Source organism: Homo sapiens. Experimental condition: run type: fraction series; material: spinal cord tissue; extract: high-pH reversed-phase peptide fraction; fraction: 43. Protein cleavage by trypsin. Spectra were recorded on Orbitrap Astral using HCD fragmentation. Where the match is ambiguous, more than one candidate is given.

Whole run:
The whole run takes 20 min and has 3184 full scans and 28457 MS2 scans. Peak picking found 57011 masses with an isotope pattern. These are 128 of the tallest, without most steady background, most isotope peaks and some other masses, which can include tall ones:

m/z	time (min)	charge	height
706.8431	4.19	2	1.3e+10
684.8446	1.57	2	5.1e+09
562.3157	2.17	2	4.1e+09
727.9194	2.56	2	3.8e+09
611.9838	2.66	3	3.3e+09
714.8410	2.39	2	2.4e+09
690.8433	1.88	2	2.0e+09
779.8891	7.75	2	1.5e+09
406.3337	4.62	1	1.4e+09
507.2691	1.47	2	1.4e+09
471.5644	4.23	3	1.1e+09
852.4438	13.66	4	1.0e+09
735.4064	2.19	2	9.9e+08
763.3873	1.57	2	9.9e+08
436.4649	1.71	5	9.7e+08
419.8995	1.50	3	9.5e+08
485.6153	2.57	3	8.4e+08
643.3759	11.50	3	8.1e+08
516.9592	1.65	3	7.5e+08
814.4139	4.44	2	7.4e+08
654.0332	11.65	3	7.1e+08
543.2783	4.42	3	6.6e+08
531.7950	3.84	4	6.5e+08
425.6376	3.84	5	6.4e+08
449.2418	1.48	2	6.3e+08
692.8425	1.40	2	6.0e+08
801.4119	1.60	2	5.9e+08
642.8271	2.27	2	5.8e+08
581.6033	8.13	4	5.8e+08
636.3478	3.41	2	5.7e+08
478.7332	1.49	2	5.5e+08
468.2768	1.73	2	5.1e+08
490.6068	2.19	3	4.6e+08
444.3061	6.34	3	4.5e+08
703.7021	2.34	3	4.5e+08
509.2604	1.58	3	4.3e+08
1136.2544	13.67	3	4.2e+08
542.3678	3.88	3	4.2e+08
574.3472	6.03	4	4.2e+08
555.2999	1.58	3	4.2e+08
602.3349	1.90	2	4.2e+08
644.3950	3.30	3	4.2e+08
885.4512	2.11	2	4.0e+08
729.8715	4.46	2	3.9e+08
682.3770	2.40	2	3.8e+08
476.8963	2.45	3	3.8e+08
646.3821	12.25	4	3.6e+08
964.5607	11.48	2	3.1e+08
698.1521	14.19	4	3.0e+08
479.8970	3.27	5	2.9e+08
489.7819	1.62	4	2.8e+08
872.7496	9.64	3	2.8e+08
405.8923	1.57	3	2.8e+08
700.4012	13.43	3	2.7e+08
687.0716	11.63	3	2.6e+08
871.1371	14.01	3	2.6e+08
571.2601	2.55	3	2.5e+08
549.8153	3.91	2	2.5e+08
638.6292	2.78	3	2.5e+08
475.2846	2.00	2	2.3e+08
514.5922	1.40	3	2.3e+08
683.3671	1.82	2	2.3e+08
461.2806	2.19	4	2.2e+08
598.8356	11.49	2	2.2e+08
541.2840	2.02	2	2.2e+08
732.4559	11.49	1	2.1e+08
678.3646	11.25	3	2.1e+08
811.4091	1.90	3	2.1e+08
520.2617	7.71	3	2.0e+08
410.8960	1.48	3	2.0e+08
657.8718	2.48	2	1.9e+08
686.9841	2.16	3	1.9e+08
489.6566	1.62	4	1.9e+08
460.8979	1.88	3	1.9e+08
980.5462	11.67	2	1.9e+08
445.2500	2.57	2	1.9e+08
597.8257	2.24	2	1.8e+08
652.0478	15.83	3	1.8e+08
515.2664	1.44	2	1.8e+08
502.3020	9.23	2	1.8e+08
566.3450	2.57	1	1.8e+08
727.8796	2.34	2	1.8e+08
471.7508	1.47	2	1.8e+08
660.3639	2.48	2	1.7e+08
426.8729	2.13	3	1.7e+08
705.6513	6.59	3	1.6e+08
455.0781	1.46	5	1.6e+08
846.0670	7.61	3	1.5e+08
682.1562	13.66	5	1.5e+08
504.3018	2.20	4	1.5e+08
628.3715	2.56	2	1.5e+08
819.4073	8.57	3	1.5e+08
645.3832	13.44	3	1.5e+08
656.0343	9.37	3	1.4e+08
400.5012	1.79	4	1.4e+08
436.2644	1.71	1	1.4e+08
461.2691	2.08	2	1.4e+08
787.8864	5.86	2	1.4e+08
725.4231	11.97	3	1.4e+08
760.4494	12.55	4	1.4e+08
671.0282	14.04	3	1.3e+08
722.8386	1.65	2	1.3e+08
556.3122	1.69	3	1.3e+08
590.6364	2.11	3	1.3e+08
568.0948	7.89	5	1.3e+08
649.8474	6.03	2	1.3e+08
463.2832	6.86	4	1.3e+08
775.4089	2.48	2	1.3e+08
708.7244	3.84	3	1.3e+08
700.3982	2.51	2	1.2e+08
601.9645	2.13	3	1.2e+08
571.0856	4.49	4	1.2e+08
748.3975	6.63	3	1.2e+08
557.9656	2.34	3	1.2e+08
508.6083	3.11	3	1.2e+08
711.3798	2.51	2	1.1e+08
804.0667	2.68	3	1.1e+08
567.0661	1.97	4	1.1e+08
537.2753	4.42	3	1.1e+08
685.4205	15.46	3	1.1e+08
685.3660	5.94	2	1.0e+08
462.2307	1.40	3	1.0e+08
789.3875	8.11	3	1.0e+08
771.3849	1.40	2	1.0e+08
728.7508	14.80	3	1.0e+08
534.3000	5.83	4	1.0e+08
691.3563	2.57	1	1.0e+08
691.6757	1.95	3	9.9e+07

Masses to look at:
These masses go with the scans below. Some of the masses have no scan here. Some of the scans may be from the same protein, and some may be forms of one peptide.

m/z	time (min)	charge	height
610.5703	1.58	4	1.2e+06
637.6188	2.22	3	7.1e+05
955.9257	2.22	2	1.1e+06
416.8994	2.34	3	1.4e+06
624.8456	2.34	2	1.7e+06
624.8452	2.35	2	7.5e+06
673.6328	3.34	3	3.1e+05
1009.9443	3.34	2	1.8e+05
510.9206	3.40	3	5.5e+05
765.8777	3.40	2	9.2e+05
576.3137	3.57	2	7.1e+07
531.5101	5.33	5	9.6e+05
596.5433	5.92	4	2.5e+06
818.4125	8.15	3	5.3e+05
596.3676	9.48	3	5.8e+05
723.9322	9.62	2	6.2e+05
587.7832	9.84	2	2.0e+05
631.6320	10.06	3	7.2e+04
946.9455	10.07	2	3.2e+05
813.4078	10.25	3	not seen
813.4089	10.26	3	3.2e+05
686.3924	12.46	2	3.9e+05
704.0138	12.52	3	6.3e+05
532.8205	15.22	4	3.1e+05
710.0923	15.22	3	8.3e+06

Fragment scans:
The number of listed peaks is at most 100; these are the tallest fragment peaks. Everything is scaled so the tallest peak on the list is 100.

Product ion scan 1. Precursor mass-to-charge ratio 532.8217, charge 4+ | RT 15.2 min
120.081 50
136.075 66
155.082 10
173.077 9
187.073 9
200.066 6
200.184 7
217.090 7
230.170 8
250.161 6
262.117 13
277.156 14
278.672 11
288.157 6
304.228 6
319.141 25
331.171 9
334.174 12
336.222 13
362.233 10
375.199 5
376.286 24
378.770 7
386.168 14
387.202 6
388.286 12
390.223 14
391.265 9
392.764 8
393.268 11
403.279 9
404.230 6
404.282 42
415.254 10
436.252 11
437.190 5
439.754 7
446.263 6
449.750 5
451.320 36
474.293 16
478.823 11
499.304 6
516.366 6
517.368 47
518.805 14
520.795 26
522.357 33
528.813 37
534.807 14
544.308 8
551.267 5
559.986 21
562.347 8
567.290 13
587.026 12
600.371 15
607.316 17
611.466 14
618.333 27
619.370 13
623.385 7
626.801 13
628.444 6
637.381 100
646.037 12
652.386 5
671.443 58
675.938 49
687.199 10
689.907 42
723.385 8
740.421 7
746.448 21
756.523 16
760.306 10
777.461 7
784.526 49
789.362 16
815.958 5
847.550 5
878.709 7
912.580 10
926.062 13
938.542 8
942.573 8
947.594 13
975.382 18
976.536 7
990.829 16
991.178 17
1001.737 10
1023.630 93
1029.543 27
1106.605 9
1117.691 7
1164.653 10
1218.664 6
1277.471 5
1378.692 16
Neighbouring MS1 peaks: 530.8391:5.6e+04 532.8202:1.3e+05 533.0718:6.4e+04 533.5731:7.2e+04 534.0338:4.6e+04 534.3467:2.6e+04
Candidate peptides:
  [TMTpro]-VLPGLYLGNFIDAK[TMTpro], high, 99%
From: Dual specificity protein phosphatase 15 (DUSP15, Q9H1R2)
Fragment annotation:
451.320,y1
522.357,y2
637.381,y3
534.807,y7++
404.282,b1
517.368,b2
671.443,b4
784.526,b5
947.594,b6
1117.691,b8
619.370,y3-H2O
1164.653,y8-NH3
376.286,a1
319.141,internal-GNF
334.174,internal-GLY
120.081,immonium F
136.075,immonium Y

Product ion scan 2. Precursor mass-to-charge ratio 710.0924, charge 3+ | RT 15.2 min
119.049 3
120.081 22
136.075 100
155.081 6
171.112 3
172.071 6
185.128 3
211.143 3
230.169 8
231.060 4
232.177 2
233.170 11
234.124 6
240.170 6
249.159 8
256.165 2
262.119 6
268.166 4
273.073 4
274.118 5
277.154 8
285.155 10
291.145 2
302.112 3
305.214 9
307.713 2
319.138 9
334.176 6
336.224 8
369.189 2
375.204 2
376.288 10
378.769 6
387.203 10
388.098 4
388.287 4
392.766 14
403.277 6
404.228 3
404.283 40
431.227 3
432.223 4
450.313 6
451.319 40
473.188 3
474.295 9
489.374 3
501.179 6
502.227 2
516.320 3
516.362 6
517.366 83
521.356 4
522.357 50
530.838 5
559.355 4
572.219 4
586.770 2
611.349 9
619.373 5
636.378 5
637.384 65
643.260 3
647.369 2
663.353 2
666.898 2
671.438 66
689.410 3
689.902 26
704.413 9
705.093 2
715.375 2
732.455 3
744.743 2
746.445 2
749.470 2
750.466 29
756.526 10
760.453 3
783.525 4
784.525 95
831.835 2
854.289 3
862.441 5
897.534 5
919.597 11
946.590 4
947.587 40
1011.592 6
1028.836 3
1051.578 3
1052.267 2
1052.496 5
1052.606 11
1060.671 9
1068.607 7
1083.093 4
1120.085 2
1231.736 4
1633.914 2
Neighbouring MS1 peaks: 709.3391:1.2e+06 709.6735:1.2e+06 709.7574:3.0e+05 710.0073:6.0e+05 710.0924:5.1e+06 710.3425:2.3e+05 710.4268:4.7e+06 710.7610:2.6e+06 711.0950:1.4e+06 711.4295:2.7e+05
Same neutral mass as scan 1, in a different charge state and at about the same time. The peaks in common include that scan's b1, b2, b4, b5, b6, y1, y2 and y3.
Candidate peptides:
  [TMTpro]-VLPGLYLGNFIDAK[TMTpro], high, 99%
From: Dual specificity protein phosphatase 15 (DUSP15, Q9H1R2)
Fragment annotation:
451.319,y1
522.357,y2
637.384,y3
750.466,y4
897.534,y5
1068.607,y7
404.283,b1
517.366,b2
671.438,b4
784.525,b5
947.587,b6
1060.671,b7
1231.736,b9
619.373,y3-H2O
732.455,y4-H2O
1051.578,y7-NH3
376.288,a1
489.374,a2
756.526,a5
919.597,a6
704.413,prec-NH3+++
155.081,internal-PG
171.112,internal-GL
172.071,internal-GN
211.143,internal-LP
234.124,internal-NF-CO
249.159,internal-LY-CO
262.119,internal-NF
268.166,internal-LPG
277.154,internal-LY
285.155,internal-LGN
319.138,internal-GNF
334.176,internal-GLY
375.204,internal-NFI
431.227,internal-PGLY
432.223,internal-LGNF
120.081,immonium F
136.075,immonium Y
305.214,whole tag

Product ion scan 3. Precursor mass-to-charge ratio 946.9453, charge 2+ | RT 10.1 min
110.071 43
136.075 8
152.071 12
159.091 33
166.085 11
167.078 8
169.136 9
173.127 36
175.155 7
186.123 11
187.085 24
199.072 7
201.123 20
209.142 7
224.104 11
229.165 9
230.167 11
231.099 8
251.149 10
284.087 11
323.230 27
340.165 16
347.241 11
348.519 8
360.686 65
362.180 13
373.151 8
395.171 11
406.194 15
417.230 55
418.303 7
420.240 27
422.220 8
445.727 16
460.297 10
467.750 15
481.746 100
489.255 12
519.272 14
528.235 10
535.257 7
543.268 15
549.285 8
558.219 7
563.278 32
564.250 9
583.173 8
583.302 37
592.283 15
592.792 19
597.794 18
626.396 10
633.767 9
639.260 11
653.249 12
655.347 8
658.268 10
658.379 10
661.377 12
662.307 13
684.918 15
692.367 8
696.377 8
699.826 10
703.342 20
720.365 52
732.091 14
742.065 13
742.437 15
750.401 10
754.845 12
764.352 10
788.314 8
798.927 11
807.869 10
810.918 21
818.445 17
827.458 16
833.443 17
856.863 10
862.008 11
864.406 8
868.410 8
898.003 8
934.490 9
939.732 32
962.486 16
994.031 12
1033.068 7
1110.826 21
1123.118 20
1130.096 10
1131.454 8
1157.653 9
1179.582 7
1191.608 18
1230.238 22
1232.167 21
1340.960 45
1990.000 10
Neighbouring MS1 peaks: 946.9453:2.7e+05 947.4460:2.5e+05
Candidate peptides:
  [TMTpro]-DYHLEYSEGESLF, high, 99%
From: Vacuolar protein sorting-associated protein 41 homolog (VPS41, P49754)
Fragment annotation:
166.085,y1
420.240,b1
583.302,b2
720.365,b3
833.443,b4
962.486,b5
563.278,b6++
699.826,b9++
764.352,b10++
807.869,b11++
864.406,b12++
597.794,b7-H2O++
662.307,b8-H2O++
692.367,a3
934.490,a5
110.071,immonium H
136.075,immonium Y

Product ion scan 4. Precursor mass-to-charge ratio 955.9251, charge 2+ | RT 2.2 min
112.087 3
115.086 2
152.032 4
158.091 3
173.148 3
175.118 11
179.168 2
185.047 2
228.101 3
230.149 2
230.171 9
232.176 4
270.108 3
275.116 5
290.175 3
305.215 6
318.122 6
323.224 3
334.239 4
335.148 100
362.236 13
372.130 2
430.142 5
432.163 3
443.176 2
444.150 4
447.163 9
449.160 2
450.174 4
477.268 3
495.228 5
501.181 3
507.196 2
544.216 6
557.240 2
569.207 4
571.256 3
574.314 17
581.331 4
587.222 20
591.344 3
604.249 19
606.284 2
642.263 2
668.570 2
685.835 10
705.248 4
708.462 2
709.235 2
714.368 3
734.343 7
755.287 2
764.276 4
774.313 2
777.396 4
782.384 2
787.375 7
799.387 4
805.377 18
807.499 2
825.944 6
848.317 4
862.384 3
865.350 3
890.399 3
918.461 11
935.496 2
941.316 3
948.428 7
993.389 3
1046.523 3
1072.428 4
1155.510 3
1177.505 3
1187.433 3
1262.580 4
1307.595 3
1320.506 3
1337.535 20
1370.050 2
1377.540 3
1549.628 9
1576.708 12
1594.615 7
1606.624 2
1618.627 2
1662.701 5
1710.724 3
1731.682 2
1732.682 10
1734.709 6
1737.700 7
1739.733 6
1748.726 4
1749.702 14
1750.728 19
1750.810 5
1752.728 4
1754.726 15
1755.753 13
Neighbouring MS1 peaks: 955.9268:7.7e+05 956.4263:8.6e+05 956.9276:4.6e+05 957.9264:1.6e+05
Candidate peptides:
  [TMTpro]-GPDC[Carbamidomethyl]AIQTC[Carbamidomethyl]PGDC[Carbamidomethyl]R, high, 99%
From: Tenascin-X (TNXB, P22105)
Fragment annotation:
175.118,y1
335.148,y2
450.174,y3
507.196,y4
604.249,y5
764.276,y6
993.389,y8
1177.505,y10
1337.535,y11
1549.628,y13
362.236,b1
574.314,b3
734.343,b4
805.377,b5
918.461,b6
1046.523,b7
1307.595,b9
1576.708,b12
158.091,y1-NH3
318.122,y2-NH3
432.163,y3-H2O
587.222,y5-NH3
1320.506,y11-NH3
787.375,b5-H2O
334.239,a1
270.108,internal-PGD
444.150,internal-PDC[Carbamidomethyl]A
557.240,internal-PDC[Carbamidomethyl]AI
112.087,immonium R-NH3
305.215,whole tag

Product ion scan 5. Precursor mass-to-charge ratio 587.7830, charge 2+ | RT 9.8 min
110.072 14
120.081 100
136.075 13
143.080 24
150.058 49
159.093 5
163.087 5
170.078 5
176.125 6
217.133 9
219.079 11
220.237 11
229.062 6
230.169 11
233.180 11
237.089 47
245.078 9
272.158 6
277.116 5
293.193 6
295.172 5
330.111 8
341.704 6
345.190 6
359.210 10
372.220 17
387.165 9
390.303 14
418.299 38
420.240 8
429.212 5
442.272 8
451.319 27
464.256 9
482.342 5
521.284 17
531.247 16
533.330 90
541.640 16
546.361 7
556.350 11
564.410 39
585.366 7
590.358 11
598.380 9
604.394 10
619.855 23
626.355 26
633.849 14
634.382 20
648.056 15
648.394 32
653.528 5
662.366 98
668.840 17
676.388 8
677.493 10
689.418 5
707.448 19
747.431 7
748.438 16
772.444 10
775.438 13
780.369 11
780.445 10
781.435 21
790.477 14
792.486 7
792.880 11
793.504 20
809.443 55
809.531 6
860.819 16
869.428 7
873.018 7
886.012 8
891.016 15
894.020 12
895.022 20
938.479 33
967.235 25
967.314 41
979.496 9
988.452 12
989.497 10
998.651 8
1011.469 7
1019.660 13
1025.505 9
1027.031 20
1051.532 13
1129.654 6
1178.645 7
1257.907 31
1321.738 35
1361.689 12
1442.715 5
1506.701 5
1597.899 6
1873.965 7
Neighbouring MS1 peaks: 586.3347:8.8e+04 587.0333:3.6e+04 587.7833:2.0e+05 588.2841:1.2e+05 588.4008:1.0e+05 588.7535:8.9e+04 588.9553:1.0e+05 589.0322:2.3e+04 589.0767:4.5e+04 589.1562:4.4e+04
Candidate peptides:
  [TMTpro]-IDEFESM, fairly high, 95%
From: Moesin (MSN, P26038) (or a close relative)
Fragment annotation:
150.058,y1
237.089,y2
418.299,b1
533.330,b2
662.366,b3
809.443,b4
938.479,b5
1025.505,b6
219.079,y2-H2O
390.303,a1
634.382,a3
781.435,a4
120.081,immonium F

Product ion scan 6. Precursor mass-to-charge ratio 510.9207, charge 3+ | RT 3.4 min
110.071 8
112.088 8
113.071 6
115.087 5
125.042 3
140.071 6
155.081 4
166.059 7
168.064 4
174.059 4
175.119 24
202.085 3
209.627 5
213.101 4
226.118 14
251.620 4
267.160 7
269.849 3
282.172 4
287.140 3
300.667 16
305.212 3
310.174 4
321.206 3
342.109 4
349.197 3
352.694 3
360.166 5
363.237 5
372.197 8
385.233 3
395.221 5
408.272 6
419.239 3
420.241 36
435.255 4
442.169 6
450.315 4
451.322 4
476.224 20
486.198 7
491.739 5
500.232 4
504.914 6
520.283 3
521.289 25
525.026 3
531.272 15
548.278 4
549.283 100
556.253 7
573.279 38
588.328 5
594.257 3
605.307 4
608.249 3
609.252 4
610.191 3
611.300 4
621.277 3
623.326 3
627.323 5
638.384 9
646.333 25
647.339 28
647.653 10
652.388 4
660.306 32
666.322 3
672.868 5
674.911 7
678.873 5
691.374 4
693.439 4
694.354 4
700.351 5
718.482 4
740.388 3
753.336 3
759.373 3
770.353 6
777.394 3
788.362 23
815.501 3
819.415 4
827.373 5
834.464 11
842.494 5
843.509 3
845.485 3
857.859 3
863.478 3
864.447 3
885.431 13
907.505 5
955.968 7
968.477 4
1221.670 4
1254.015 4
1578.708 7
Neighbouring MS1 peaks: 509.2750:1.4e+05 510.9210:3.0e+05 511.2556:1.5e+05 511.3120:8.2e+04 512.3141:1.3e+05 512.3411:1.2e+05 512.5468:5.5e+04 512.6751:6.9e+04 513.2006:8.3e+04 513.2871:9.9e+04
Candidate peptides:
  [TMTpro]-DEPPQSPWDR, high, 99%
From: Apolipoprotein A-I (APOA1, P02647)
Fragment annotation:
175.119,y1
476.224,y3
573.279,y4
287.140,y4++
660.306,y5
788.362,y6
885.431,y7
491.739,y8++
556.253,y9++
420.241,b1
549.283,b2
646.333,b3
770.353,y6-H2O
531.272,b2-H2O
521.289,a2
504.914,prec-H2O+++
226.118,internal-PQ
486.198,internal-SPWD
112.088,immonium R-NH3
305.212,whole tag

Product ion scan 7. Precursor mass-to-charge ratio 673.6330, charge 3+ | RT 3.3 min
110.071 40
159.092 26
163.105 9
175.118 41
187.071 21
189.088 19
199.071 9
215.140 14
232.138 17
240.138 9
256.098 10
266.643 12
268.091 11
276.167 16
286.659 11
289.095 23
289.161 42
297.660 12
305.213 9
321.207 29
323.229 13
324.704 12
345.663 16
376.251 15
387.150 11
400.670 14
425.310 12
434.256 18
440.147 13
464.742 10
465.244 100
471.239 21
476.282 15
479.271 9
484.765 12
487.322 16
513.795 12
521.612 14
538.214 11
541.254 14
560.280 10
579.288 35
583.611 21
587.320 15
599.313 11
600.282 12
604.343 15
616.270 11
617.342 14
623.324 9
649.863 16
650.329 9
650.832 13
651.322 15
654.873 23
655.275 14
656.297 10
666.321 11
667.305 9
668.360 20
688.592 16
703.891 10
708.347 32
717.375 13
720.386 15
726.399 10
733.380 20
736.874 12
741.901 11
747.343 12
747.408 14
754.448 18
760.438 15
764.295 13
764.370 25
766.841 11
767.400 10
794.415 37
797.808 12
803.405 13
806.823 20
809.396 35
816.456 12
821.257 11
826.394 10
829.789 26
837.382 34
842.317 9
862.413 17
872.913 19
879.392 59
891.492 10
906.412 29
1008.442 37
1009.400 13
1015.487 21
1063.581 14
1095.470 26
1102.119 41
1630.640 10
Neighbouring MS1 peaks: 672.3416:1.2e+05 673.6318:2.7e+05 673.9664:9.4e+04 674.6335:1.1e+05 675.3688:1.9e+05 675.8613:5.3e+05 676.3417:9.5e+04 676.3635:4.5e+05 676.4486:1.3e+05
Candidate peptides:
  [TMTpro]-C[Carbamidomethyl]WGESSEDC[Carbamidomethyl]QSLTR, high, 99%
From: Receptor tyrosine-protein kinase erbB-2 (ERBB2, P04626)
Fragment annotation:
175.118,y1
276.167,y2
476.282,y4
604.343,y5
764.370,y6
879.392,y7
1008.442,y8
1095.470,y9
465.244,b1
651.322,b2
708.347,b3
837.382,b4
1630.640,b11
587.320,y5-NH3
747.343,y6-NH3
906.412,b5-H2O
623.324,a2
809.396,a4
159.092,immonium W
305.213,whole tag

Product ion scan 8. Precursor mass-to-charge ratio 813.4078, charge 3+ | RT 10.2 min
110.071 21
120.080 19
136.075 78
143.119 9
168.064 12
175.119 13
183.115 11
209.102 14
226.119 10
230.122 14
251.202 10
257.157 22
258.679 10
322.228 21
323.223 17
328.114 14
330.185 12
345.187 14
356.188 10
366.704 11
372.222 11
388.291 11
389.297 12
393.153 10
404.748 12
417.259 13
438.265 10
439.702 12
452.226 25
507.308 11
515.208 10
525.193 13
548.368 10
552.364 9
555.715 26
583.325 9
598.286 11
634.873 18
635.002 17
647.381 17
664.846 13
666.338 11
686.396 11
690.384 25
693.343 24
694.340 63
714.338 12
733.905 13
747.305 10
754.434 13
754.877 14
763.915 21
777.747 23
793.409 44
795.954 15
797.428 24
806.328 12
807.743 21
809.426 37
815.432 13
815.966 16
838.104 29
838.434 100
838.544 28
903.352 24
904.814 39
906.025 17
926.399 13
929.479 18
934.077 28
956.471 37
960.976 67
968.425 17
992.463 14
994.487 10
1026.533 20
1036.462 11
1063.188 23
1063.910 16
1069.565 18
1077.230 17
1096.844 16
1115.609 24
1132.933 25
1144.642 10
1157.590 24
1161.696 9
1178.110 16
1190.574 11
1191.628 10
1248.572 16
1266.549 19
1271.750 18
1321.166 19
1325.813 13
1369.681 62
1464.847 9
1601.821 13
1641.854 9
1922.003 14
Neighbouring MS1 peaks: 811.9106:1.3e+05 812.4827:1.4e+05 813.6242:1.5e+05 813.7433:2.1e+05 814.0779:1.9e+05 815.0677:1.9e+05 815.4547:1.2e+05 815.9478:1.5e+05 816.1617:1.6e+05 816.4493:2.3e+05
Candidate peptides:
  [TMTpro]-MEEVYLPDN[Deamidated]INEGQVQVR, fairly high, 85%
  [TMTpro]-MEEVYLPDNIN[Deamidated]EGQVQVR, very low, 10%
From: Prostaglandin reductase 2 (PTGR2, Q8N8N7)
Fragment annotation (best match):
175.119,y1
686.396,y6
815.432,y7
929.479,y8
1157.590,y10
1369.681,y12
694.340,b3
793.409,b4
956.471,b5
1069.565,b6
257.157,y2-NH3
797.428,y7-H2O
666.338,a3
807.743,prec-NH3+++
328.114,internal-PDN[Deamidated]
136.075,immonium Y

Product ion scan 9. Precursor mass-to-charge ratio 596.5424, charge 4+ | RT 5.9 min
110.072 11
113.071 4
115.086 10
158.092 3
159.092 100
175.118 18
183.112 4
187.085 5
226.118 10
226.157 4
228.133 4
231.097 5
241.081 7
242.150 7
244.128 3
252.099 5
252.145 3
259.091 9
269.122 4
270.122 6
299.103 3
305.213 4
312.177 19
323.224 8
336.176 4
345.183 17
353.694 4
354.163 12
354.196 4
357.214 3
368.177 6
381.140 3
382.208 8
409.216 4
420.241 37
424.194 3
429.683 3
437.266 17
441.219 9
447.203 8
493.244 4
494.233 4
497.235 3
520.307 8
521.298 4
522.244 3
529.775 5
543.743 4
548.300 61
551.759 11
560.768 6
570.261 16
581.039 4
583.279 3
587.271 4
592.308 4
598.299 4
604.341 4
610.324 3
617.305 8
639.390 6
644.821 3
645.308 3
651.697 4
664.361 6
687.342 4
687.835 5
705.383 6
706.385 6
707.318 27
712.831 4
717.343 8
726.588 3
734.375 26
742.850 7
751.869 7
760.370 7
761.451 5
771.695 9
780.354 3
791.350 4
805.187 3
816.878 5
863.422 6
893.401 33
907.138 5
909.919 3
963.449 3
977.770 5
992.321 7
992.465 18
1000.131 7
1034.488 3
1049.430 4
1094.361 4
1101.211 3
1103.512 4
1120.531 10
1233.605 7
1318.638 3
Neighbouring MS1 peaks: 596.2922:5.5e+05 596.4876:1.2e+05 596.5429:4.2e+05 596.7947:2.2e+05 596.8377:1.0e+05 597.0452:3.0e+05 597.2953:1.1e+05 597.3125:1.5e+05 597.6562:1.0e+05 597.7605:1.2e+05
Candidate peptides:
  [TMTpro]-DQWEERIQVWHEEHR selected as M+2, medium, 75%
  [TMTpro]-DQWEERIQ[Deamidated]VWHEEHR selected as M+1, very low, 10%
From: Moesin (MSN, P26038)
Fragment annotation (best match):
175.118,y1
312.177,y2
441.219,y3
570.261,y4
707.318,y5
354.163,y5++
893.401,y6
447.203,y6++
1120.531,y8
560.768,y8++
1233.605,y9
617.305,y9++
420.241,b1
548.300,b2
734.375,b3
863.422,b4
992.465,b5
158.092,y1-NH3
424.194,y3-NH3
1103.512,y8-NH3
551.759,y8-H2O++
717.343,b3-NH3
520.307,a2
706.385,a3
228.133,internal-QV
231.097,internal-EE-CO
241.081,internal-EE-H2O
242.150,internal-IQ
259.091,internal-EE
110.072,immonium H
159.092,immonium W
305.213,whole tag

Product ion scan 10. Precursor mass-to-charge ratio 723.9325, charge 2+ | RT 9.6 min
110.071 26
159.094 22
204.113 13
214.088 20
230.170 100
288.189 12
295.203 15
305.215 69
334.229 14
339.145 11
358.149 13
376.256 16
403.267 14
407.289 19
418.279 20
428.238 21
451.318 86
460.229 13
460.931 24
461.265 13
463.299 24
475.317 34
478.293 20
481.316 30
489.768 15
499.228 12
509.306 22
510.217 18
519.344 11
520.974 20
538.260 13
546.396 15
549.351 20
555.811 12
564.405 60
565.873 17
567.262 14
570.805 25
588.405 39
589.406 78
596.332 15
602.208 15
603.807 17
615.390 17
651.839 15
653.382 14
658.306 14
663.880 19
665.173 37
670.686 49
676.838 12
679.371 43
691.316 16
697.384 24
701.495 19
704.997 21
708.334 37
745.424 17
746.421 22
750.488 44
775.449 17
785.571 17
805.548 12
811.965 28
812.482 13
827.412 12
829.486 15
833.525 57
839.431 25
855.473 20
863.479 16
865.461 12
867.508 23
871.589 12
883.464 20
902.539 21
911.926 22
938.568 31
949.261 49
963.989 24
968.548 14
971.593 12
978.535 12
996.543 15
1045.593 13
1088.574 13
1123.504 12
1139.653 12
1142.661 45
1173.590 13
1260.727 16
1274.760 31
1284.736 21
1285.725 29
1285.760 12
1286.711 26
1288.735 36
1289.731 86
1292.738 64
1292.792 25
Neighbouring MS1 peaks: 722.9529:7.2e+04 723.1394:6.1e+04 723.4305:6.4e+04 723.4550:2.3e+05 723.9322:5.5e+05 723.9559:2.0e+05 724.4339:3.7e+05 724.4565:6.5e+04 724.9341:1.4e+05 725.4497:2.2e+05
Candidate peptides:
  [TMTpro]-GFSTWLK[TMTpro], fairly high, 95%
From: Moesin (MSN, P26038)
Fragment annotation:
451.318,y1
564.405,y2
750.488,y3
938.568,y5
509.306,b2
596.332,b3
697.384,b4
883.464,b5
996.543,b6
546.396,y2-H2O
833.525,y4-H2O
461.265,y5-NH3++
679.371,b4-H2O
865.461,b5-H2O
978.535,b6-H2O
481.316,a2
855.473,a5
968.548,a6
159.094,immonium W
305.215,whole tag

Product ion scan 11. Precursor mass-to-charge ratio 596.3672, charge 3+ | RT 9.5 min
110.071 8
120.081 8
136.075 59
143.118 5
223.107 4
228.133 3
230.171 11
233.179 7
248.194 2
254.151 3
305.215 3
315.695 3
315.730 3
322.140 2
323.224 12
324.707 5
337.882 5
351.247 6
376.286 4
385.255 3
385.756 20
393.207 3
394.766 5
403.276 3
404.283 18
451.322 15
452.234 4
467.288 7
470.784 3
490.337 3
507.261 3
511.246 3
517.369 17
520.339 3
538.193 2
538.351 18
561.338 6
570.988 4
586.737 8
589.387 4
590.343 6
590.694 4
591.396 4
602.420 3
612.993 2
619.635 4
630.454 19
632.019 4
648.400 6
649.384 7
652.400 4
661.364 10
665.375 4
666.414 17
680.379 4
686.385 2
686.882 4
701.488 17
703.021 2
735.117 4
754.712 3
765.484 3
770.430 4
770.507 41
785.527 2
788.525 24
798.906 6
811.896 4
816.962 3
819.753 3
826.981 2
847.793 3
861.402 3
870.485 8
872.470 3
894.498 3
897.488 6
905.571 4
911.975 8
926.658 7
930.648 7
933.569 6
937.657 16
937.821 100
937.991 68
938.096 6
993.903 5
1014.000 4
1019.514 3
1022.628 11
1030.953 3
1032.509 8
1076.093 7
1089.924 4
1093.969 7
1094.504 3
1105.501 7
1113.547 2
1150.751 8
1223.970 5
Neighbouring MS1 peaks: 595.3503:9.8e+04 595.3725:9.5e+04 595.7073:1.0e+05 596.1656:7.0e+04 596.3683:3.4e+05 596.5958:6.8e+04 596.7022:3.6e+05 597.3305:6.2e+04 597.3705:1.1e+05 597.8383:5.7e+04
Candidate peptides:
  [TMTpro]-VLLASYAVQSK[TMTpro], high, 99%
From: Moesin (MSN, P26038)
Fragment annotation:
451.322,y1
538.351,y2
666.414,y3
765.484,y4
404.283,b1
517.369,b2
630.454,b3
701.488,b4
788.525,b5
1022.628,b7
520.339,y2-H2O
648.400,y3-H2O
649.384,y3-NH3
324.707,y3-H2O++
770.507,b5-H2O
933.569,b6-H2O
376.286,a1
590.694,prec-NH3+++
322.140,internal-ASY
136.075,immonium Y
305.215,whole tag

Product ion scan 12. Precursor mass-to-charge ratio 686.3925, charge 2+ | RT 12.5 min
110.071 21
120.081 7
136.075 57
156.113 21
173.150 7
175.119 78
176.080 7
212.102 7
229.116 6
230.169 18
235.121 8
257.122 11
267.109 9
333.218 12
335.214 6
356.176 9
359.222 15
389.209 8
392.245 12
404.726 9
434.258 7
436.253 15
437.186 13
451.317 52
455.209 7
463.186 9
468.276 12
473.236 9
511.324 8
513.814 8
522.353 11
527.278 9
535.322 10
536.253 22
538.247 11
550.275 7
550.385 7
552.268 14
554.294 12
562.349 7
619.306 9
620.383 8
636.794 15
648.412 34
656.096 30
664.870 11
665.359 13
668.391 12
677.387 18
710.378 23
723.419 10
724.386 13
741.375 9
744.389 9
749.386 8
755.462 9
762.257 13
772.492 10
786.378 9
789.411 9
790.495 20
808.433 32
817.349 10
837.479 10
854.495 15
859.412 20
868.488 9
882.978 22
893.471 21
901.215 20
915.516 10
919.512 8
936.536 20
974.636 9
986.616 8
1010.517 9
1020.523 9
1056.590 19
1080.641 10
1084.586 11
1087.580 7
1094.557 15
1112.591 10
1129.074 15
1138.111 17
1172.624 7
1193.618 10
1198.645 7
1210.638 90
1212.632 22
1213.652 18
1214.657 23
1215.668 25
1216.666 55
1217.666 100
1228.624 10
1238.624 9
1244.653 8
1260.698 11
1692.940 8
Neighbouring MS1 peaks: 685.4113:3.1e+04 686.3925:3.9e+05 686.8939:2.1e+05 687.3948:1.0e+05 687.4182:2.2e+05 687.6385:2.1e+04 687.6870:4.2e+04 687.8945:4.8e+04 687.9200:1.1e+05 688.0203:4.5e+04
Candidate peptides:
  [TMTpro]-MVLC[Carbamidomethyl]YLIR, high, 98%
From: Rho GTPase-activating protein 39 (ARHGAP39, Q9C0H5)
Fragment annotation:
175.119,y1
724.386,y5
837.479,y6
936.536,y7
436.253,b1
535.322,b2
648.412,b3
808.433,b4
1084.586,b6
919.512,y7-NH3
1056.590,a6
677.387,prec-H2O++
136.075,immonium Y

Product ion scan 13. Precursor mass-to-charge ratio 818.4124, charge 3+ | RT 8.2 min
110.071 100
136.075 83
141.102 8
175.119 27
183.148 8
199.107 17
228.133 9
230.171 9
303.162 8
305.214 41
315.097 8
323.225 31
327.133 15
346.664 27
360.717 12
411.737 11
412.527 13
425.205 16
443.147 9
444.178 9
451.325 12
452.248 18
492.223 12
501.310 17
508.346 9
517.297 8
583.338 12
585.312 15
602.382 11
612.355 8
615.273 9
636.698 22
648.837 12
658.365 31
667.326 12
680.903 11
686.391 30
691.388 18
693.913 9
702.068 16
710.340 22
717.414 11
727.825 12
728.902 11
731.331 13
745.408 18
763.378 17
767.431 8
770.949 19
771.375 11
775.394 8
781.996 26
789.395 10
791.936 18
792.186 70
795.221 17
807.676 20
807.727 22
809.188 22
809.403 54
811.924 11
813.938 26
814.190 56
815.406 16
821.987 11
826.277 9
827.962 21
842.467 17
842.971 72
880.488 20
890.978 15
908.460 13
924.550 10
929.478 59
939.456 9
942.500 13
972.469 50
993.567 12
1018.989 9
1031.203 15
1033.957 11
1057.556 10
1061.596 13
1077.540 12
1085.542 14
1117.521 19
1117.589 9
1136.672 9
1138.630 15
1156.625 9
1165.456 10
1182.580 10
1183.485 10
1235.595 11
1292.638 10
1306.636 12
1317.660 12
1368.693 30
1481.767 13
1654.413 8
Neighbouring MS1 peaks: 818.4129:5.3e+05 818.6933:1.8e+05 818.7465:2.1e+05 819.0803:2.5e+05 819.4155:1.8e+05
Compared with scan 8, the neutral mass is about 15.01 Da heavier. Shared peaks include that scan's y1, y6 and y8.
Candidate peptides:
  [TMTpro]-M[Oxidation]EEVYLPDNINEGQVQVR, high, 99%
From: Prostaglandin reductase 2 (PTGR2, Q8N8N7)
Fragment annotation:
175.119,y1
501.310,y4
686.391,y6
929.478,y8
1156.625,y10
1368.693,y12
1481.767,y13
452.248,b1
710.340,b3
809.403,b4
972.469,b5
1085.542,b6
1182.580,b7
612.355,y5-NH3
745.408,b4-CH4SO
908.460,b5-CH4SO
1057.556,a6
136.075,immonium Y
305.214,whole tag

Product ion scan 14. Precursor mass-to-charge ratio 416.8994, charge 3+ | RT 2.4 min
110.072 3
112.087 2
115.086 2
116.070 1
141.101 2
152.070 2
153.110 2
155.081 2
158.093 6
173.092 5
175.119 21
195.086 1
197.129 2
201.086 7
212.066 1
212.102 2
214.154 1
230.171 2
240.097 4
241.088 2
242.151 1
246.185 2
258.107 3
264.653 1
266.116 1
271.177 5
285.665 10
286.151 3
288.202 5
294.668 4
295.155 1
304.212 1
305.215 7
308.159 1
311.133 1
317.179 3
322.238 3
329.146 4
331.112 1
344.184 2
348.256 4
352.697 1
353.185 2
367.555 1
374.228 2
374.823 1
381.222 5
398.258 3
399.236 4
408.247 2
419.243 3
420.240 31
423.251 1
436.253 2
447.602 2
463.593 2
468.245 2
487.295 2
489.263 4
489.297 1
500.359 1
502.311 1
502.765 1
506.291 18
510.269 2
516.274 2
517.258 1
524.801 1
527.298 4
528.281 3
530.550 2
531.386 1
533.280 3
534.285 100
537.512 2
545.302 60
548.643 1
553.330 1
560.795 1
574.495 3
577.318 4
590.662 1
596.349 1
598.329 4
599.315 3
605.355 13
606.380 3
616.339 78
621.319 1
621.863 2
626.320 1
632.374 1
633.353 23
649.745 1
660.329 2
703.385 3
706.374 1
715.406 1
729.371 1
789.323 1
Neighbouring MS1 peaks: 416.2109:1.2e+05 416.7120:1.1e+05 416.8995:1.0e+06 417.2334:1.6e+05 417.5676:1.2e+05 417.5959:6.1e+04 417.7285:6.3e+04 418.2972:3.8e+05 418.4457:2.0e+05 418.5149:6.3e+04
Candidate peptides:
  [TMTpro]-DNVAEQLR, high, 98%
From: Prostaglandin reductase 2 (PTGR2, Q8N8N7)
Fragment annotation:
175.119,y1
288.202,y2
545.302,y4
616.339,y5
715.406,y6
420.240,b1
534.285,b2
633.353,b3
158.093,y1-NH3
271.177,y2-NH3
399.236,y3-NH3
527.298,y4-H2O
528.281,y4-NH3
598.329,y5-H2O
599.315,y5-NH3
516.274,b2-H2O
517.258,b2-NH3
506.291,a2
605.355,a3
173.092,internal-AE-CO
201.086,internal-AE
214.154,internal-QL-CO
240.097,internal-EQ-H2O
242.151,internal-QL
258.107,internal-EQ
311.133,internal-AEQ-H2O
329.146,internal-AEQ
112.087,immonium R-NH3
305.215,whole tag

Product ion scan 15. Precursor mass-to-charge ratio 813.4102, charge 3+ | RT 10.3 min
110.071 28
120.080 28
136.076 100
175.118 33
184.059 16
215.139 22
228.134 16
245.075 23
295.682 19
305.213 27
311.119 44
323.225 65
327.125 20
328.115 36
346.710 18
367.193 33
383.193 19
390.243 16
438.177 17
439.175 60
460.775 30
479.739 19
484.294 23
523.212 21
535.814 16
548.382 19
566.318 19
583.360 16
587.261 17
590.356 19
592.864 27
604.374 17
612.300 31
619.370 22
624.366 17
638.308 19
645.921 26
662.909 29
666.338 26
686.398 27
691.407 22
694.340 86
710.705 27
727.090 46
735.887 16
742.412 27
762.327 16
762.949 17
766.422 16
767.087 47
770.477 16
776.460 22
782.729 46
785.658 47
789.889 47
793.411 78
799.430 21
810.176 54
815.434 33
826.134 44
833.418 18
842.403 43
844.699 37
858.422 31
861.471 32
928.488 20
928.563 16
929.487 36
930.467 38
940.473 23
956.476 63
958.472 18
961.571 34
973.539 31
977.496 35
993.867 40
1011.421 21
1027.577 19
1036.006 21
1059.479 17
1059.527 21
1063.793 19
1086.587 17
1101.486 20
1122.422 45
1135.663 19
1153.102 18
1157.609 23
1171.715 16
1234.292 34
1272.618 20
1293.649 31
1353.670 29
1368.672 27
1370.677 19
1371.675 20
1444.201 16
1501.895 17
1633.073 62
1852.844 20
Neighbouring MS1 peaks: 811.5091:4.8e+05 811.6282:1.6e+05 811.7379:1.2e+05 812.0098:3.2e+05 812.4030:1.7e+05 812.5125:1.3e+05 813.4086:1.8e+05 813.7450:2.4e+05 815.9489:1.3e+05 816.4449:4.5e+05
The same precursor as scan 8 and at about the same time. A modification may sit on another residue here, which would move the fragments between the two sites. The peaks in common include scan 8's b3, b4, b5, y1, y6, y7 and y10.
Candidate peptides:
  [TMTpro]-MEEVYLPDNIN[Deamidated]EGQVQVR, medium, 75%
  [TMTpro]-MEEVYLPDN[Deamidated]INEGQVQVR, very low, 25%
From: Prostaglandin reductase 2 (PTGR2, Q8N8N7)
Fragment annotation (best match):
175.118,y1
686.398,y6
815.434,y7
930.467,y8
1157.609,y10
1272.618,y11
694.340,b3
793.411,b4
956.476,b5
484.294,y4-NH3
666.338,a3
136.076,immonium Y
305.213,whole tag

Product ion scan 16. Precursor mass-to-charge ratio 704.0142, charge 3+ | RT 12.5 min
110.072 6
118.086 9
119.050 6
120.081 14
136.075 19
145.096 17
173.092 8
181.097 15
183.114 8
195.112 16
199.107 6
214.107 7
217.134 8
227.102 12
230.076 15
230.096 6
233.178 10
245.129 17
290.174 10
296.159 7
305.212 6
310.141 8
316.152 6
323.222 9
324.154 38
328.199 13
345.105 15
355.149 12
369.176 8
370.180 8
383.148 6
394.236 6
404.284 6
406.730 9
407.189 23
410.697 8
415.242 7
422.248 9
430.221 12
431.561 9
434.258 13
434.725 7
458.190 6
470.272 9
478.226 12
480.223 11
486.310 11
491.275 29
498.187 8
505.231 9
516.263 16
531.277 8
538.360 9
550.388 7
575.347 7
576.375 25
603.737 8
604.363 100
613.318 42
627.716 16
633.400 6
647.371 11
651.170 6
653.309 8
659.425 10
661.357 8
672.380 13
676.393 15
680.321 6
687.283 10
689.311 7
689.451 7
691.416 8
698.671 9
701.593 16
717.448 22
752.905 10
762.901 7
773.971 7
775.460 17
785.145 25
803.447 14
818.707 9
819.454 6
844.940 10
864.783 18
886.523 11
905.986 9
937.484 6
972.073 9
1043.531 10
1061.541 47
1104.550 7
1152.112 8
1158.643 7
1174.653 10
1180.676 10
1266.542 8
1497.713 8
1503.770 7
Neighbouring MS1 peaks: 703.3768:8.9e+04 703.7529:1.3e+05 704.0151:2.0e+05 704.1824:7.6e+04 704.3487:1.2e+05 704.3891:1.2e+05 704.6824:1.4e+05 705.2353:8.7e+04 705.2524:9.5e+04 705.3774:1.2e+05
Candidate peptides:
  [TMTpro]-EGILNDDIYC[Carbamidomethyl]PPETAV, high, 99%
From: Moesin (MSN, P26038)
Fragment annotation:
118.086,y1
290.174,y3
516.263,y5
613.318,y6
434.258,b1
491.275,b2
604.363,b3
717.448,b4
1061.541,b7
1497.713,b10
1043.531,b7-H2O
576.375,a3
689.451,a4
324.154,internal-PPE
345.105,internal-NDD
458.190,internal-LNDD
136.075,immonium Y
305.212,whole tag

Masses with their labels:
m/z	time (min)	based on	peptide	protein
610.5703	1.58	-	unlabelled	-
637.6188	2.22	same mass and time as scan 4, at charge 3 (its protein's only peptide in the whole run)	[TMTpro]-GPDC[Carbamidomethyl]AIQTC[Carbamidomethyl]PGDC[Carbamidomethyl]R	TNXB (rests on one peptide)
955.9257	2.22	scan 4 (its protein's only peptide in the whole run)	[TMTpro]-GPDC[Carbamidomethyl]AIQTC[Carbamidomethyl]PGDC[Carbamidomethyl]R	TNXB (rests on one peptide)
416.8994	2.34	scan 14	[TMTpro]-DNVAEQLR	PTGR2
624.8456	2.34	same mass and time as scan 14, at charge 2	[TMTpro]-DNVAEQLR	PTGR2
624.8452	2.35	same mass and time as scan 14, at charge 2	[TMTpro]-DNVAEQLR	PTGR2
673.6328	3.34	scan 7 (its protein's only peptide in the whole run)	[TMTpro]-C[Carbamidomethyl]WGESSEDC[Carbamidomethyl]QSLTR	ERBB2 (rests on one peptide)
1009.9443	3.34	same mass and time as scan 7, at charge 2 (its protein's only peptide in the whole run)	[TMTpro]-C[Carbamidomethyl]WGESSEDC[Carbamidomethyl]QSLTR	ERBB2 (rests on one peptide)
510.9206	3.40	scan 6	[TMTpro]-DEPPQSPWDR	APOA1
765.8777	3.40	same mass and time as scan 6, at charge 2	[TMTpro]-DEPPQSPWDR	APOA1
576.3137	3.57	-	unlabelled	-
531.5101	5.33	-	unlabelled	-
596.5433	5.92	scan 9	[TMTpro]-DQWEERIQVWHEEHR selected as M+2 (uncertain)	MSN
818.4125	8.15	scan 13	[TMTpro]-M[Oxidation]EEVYLPDNINEGQVQVR	PTGR2
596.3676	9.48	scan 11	[TMTpro]-VLLASYAVQSK[TMTpro]	MSN
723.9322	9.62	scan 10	[TMTpro]-GFSTWLK[TMTpro]	MSN
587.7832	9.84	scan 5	[TMTpro]-IDEFESM	MSN (or a close relative)
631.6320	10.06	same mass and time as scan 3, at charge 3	[TMTpro]-DYHLEYSEGESLF	VPS41
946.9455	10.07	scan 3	[TMTpro]-DYHLEYSEGESLF	VPS41
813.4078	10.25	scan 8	[TMTpro]-MEEVYLPDN[Deamidated]INEGQVQVR (site uncertain)	PTGR2
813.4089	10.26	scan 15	[TMTpro]-MEEVYLPDNIN[Deamidated]EGQVQVR (site uncertain)	PTGR2
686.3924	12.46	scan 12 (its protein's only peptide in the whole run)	[TMTpro]-MVLC[Carbamidomethyl]YLIR	ARHGAP39 (rests on one peptide)
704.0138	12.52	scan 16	[TMTpro]-EGILNDDIYC[Carbamidomethyl]PPETAV	MSN
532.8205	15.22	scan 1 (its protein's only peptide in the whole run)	[TMTpro]-VLPGLYLGNFIDAK[TMTpro]	DUSP15 (rests on one peptide)
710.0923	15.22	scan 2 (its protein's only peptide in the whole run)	[TMTpro]-VLPGLYLGNFIDAK[TMTpro]	DUSP15 (rests on one peptide)

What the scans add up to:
- Scans 5, 9, 10, 11 and 16: 5 peptides of Moesin (MSN, P26038). These scans cover residues 54-60, 108-133, 166-180 and 571-577 of its 577 residues. 1 of the peptides could also come from a close relative.
- Scans 8, 13, 14 and 15: 2 peptides of Prostaglandin reductase 2 (PTGR2, Q8N8N7). These scans cover residues 25-42 and 211-218 of its 351 residues.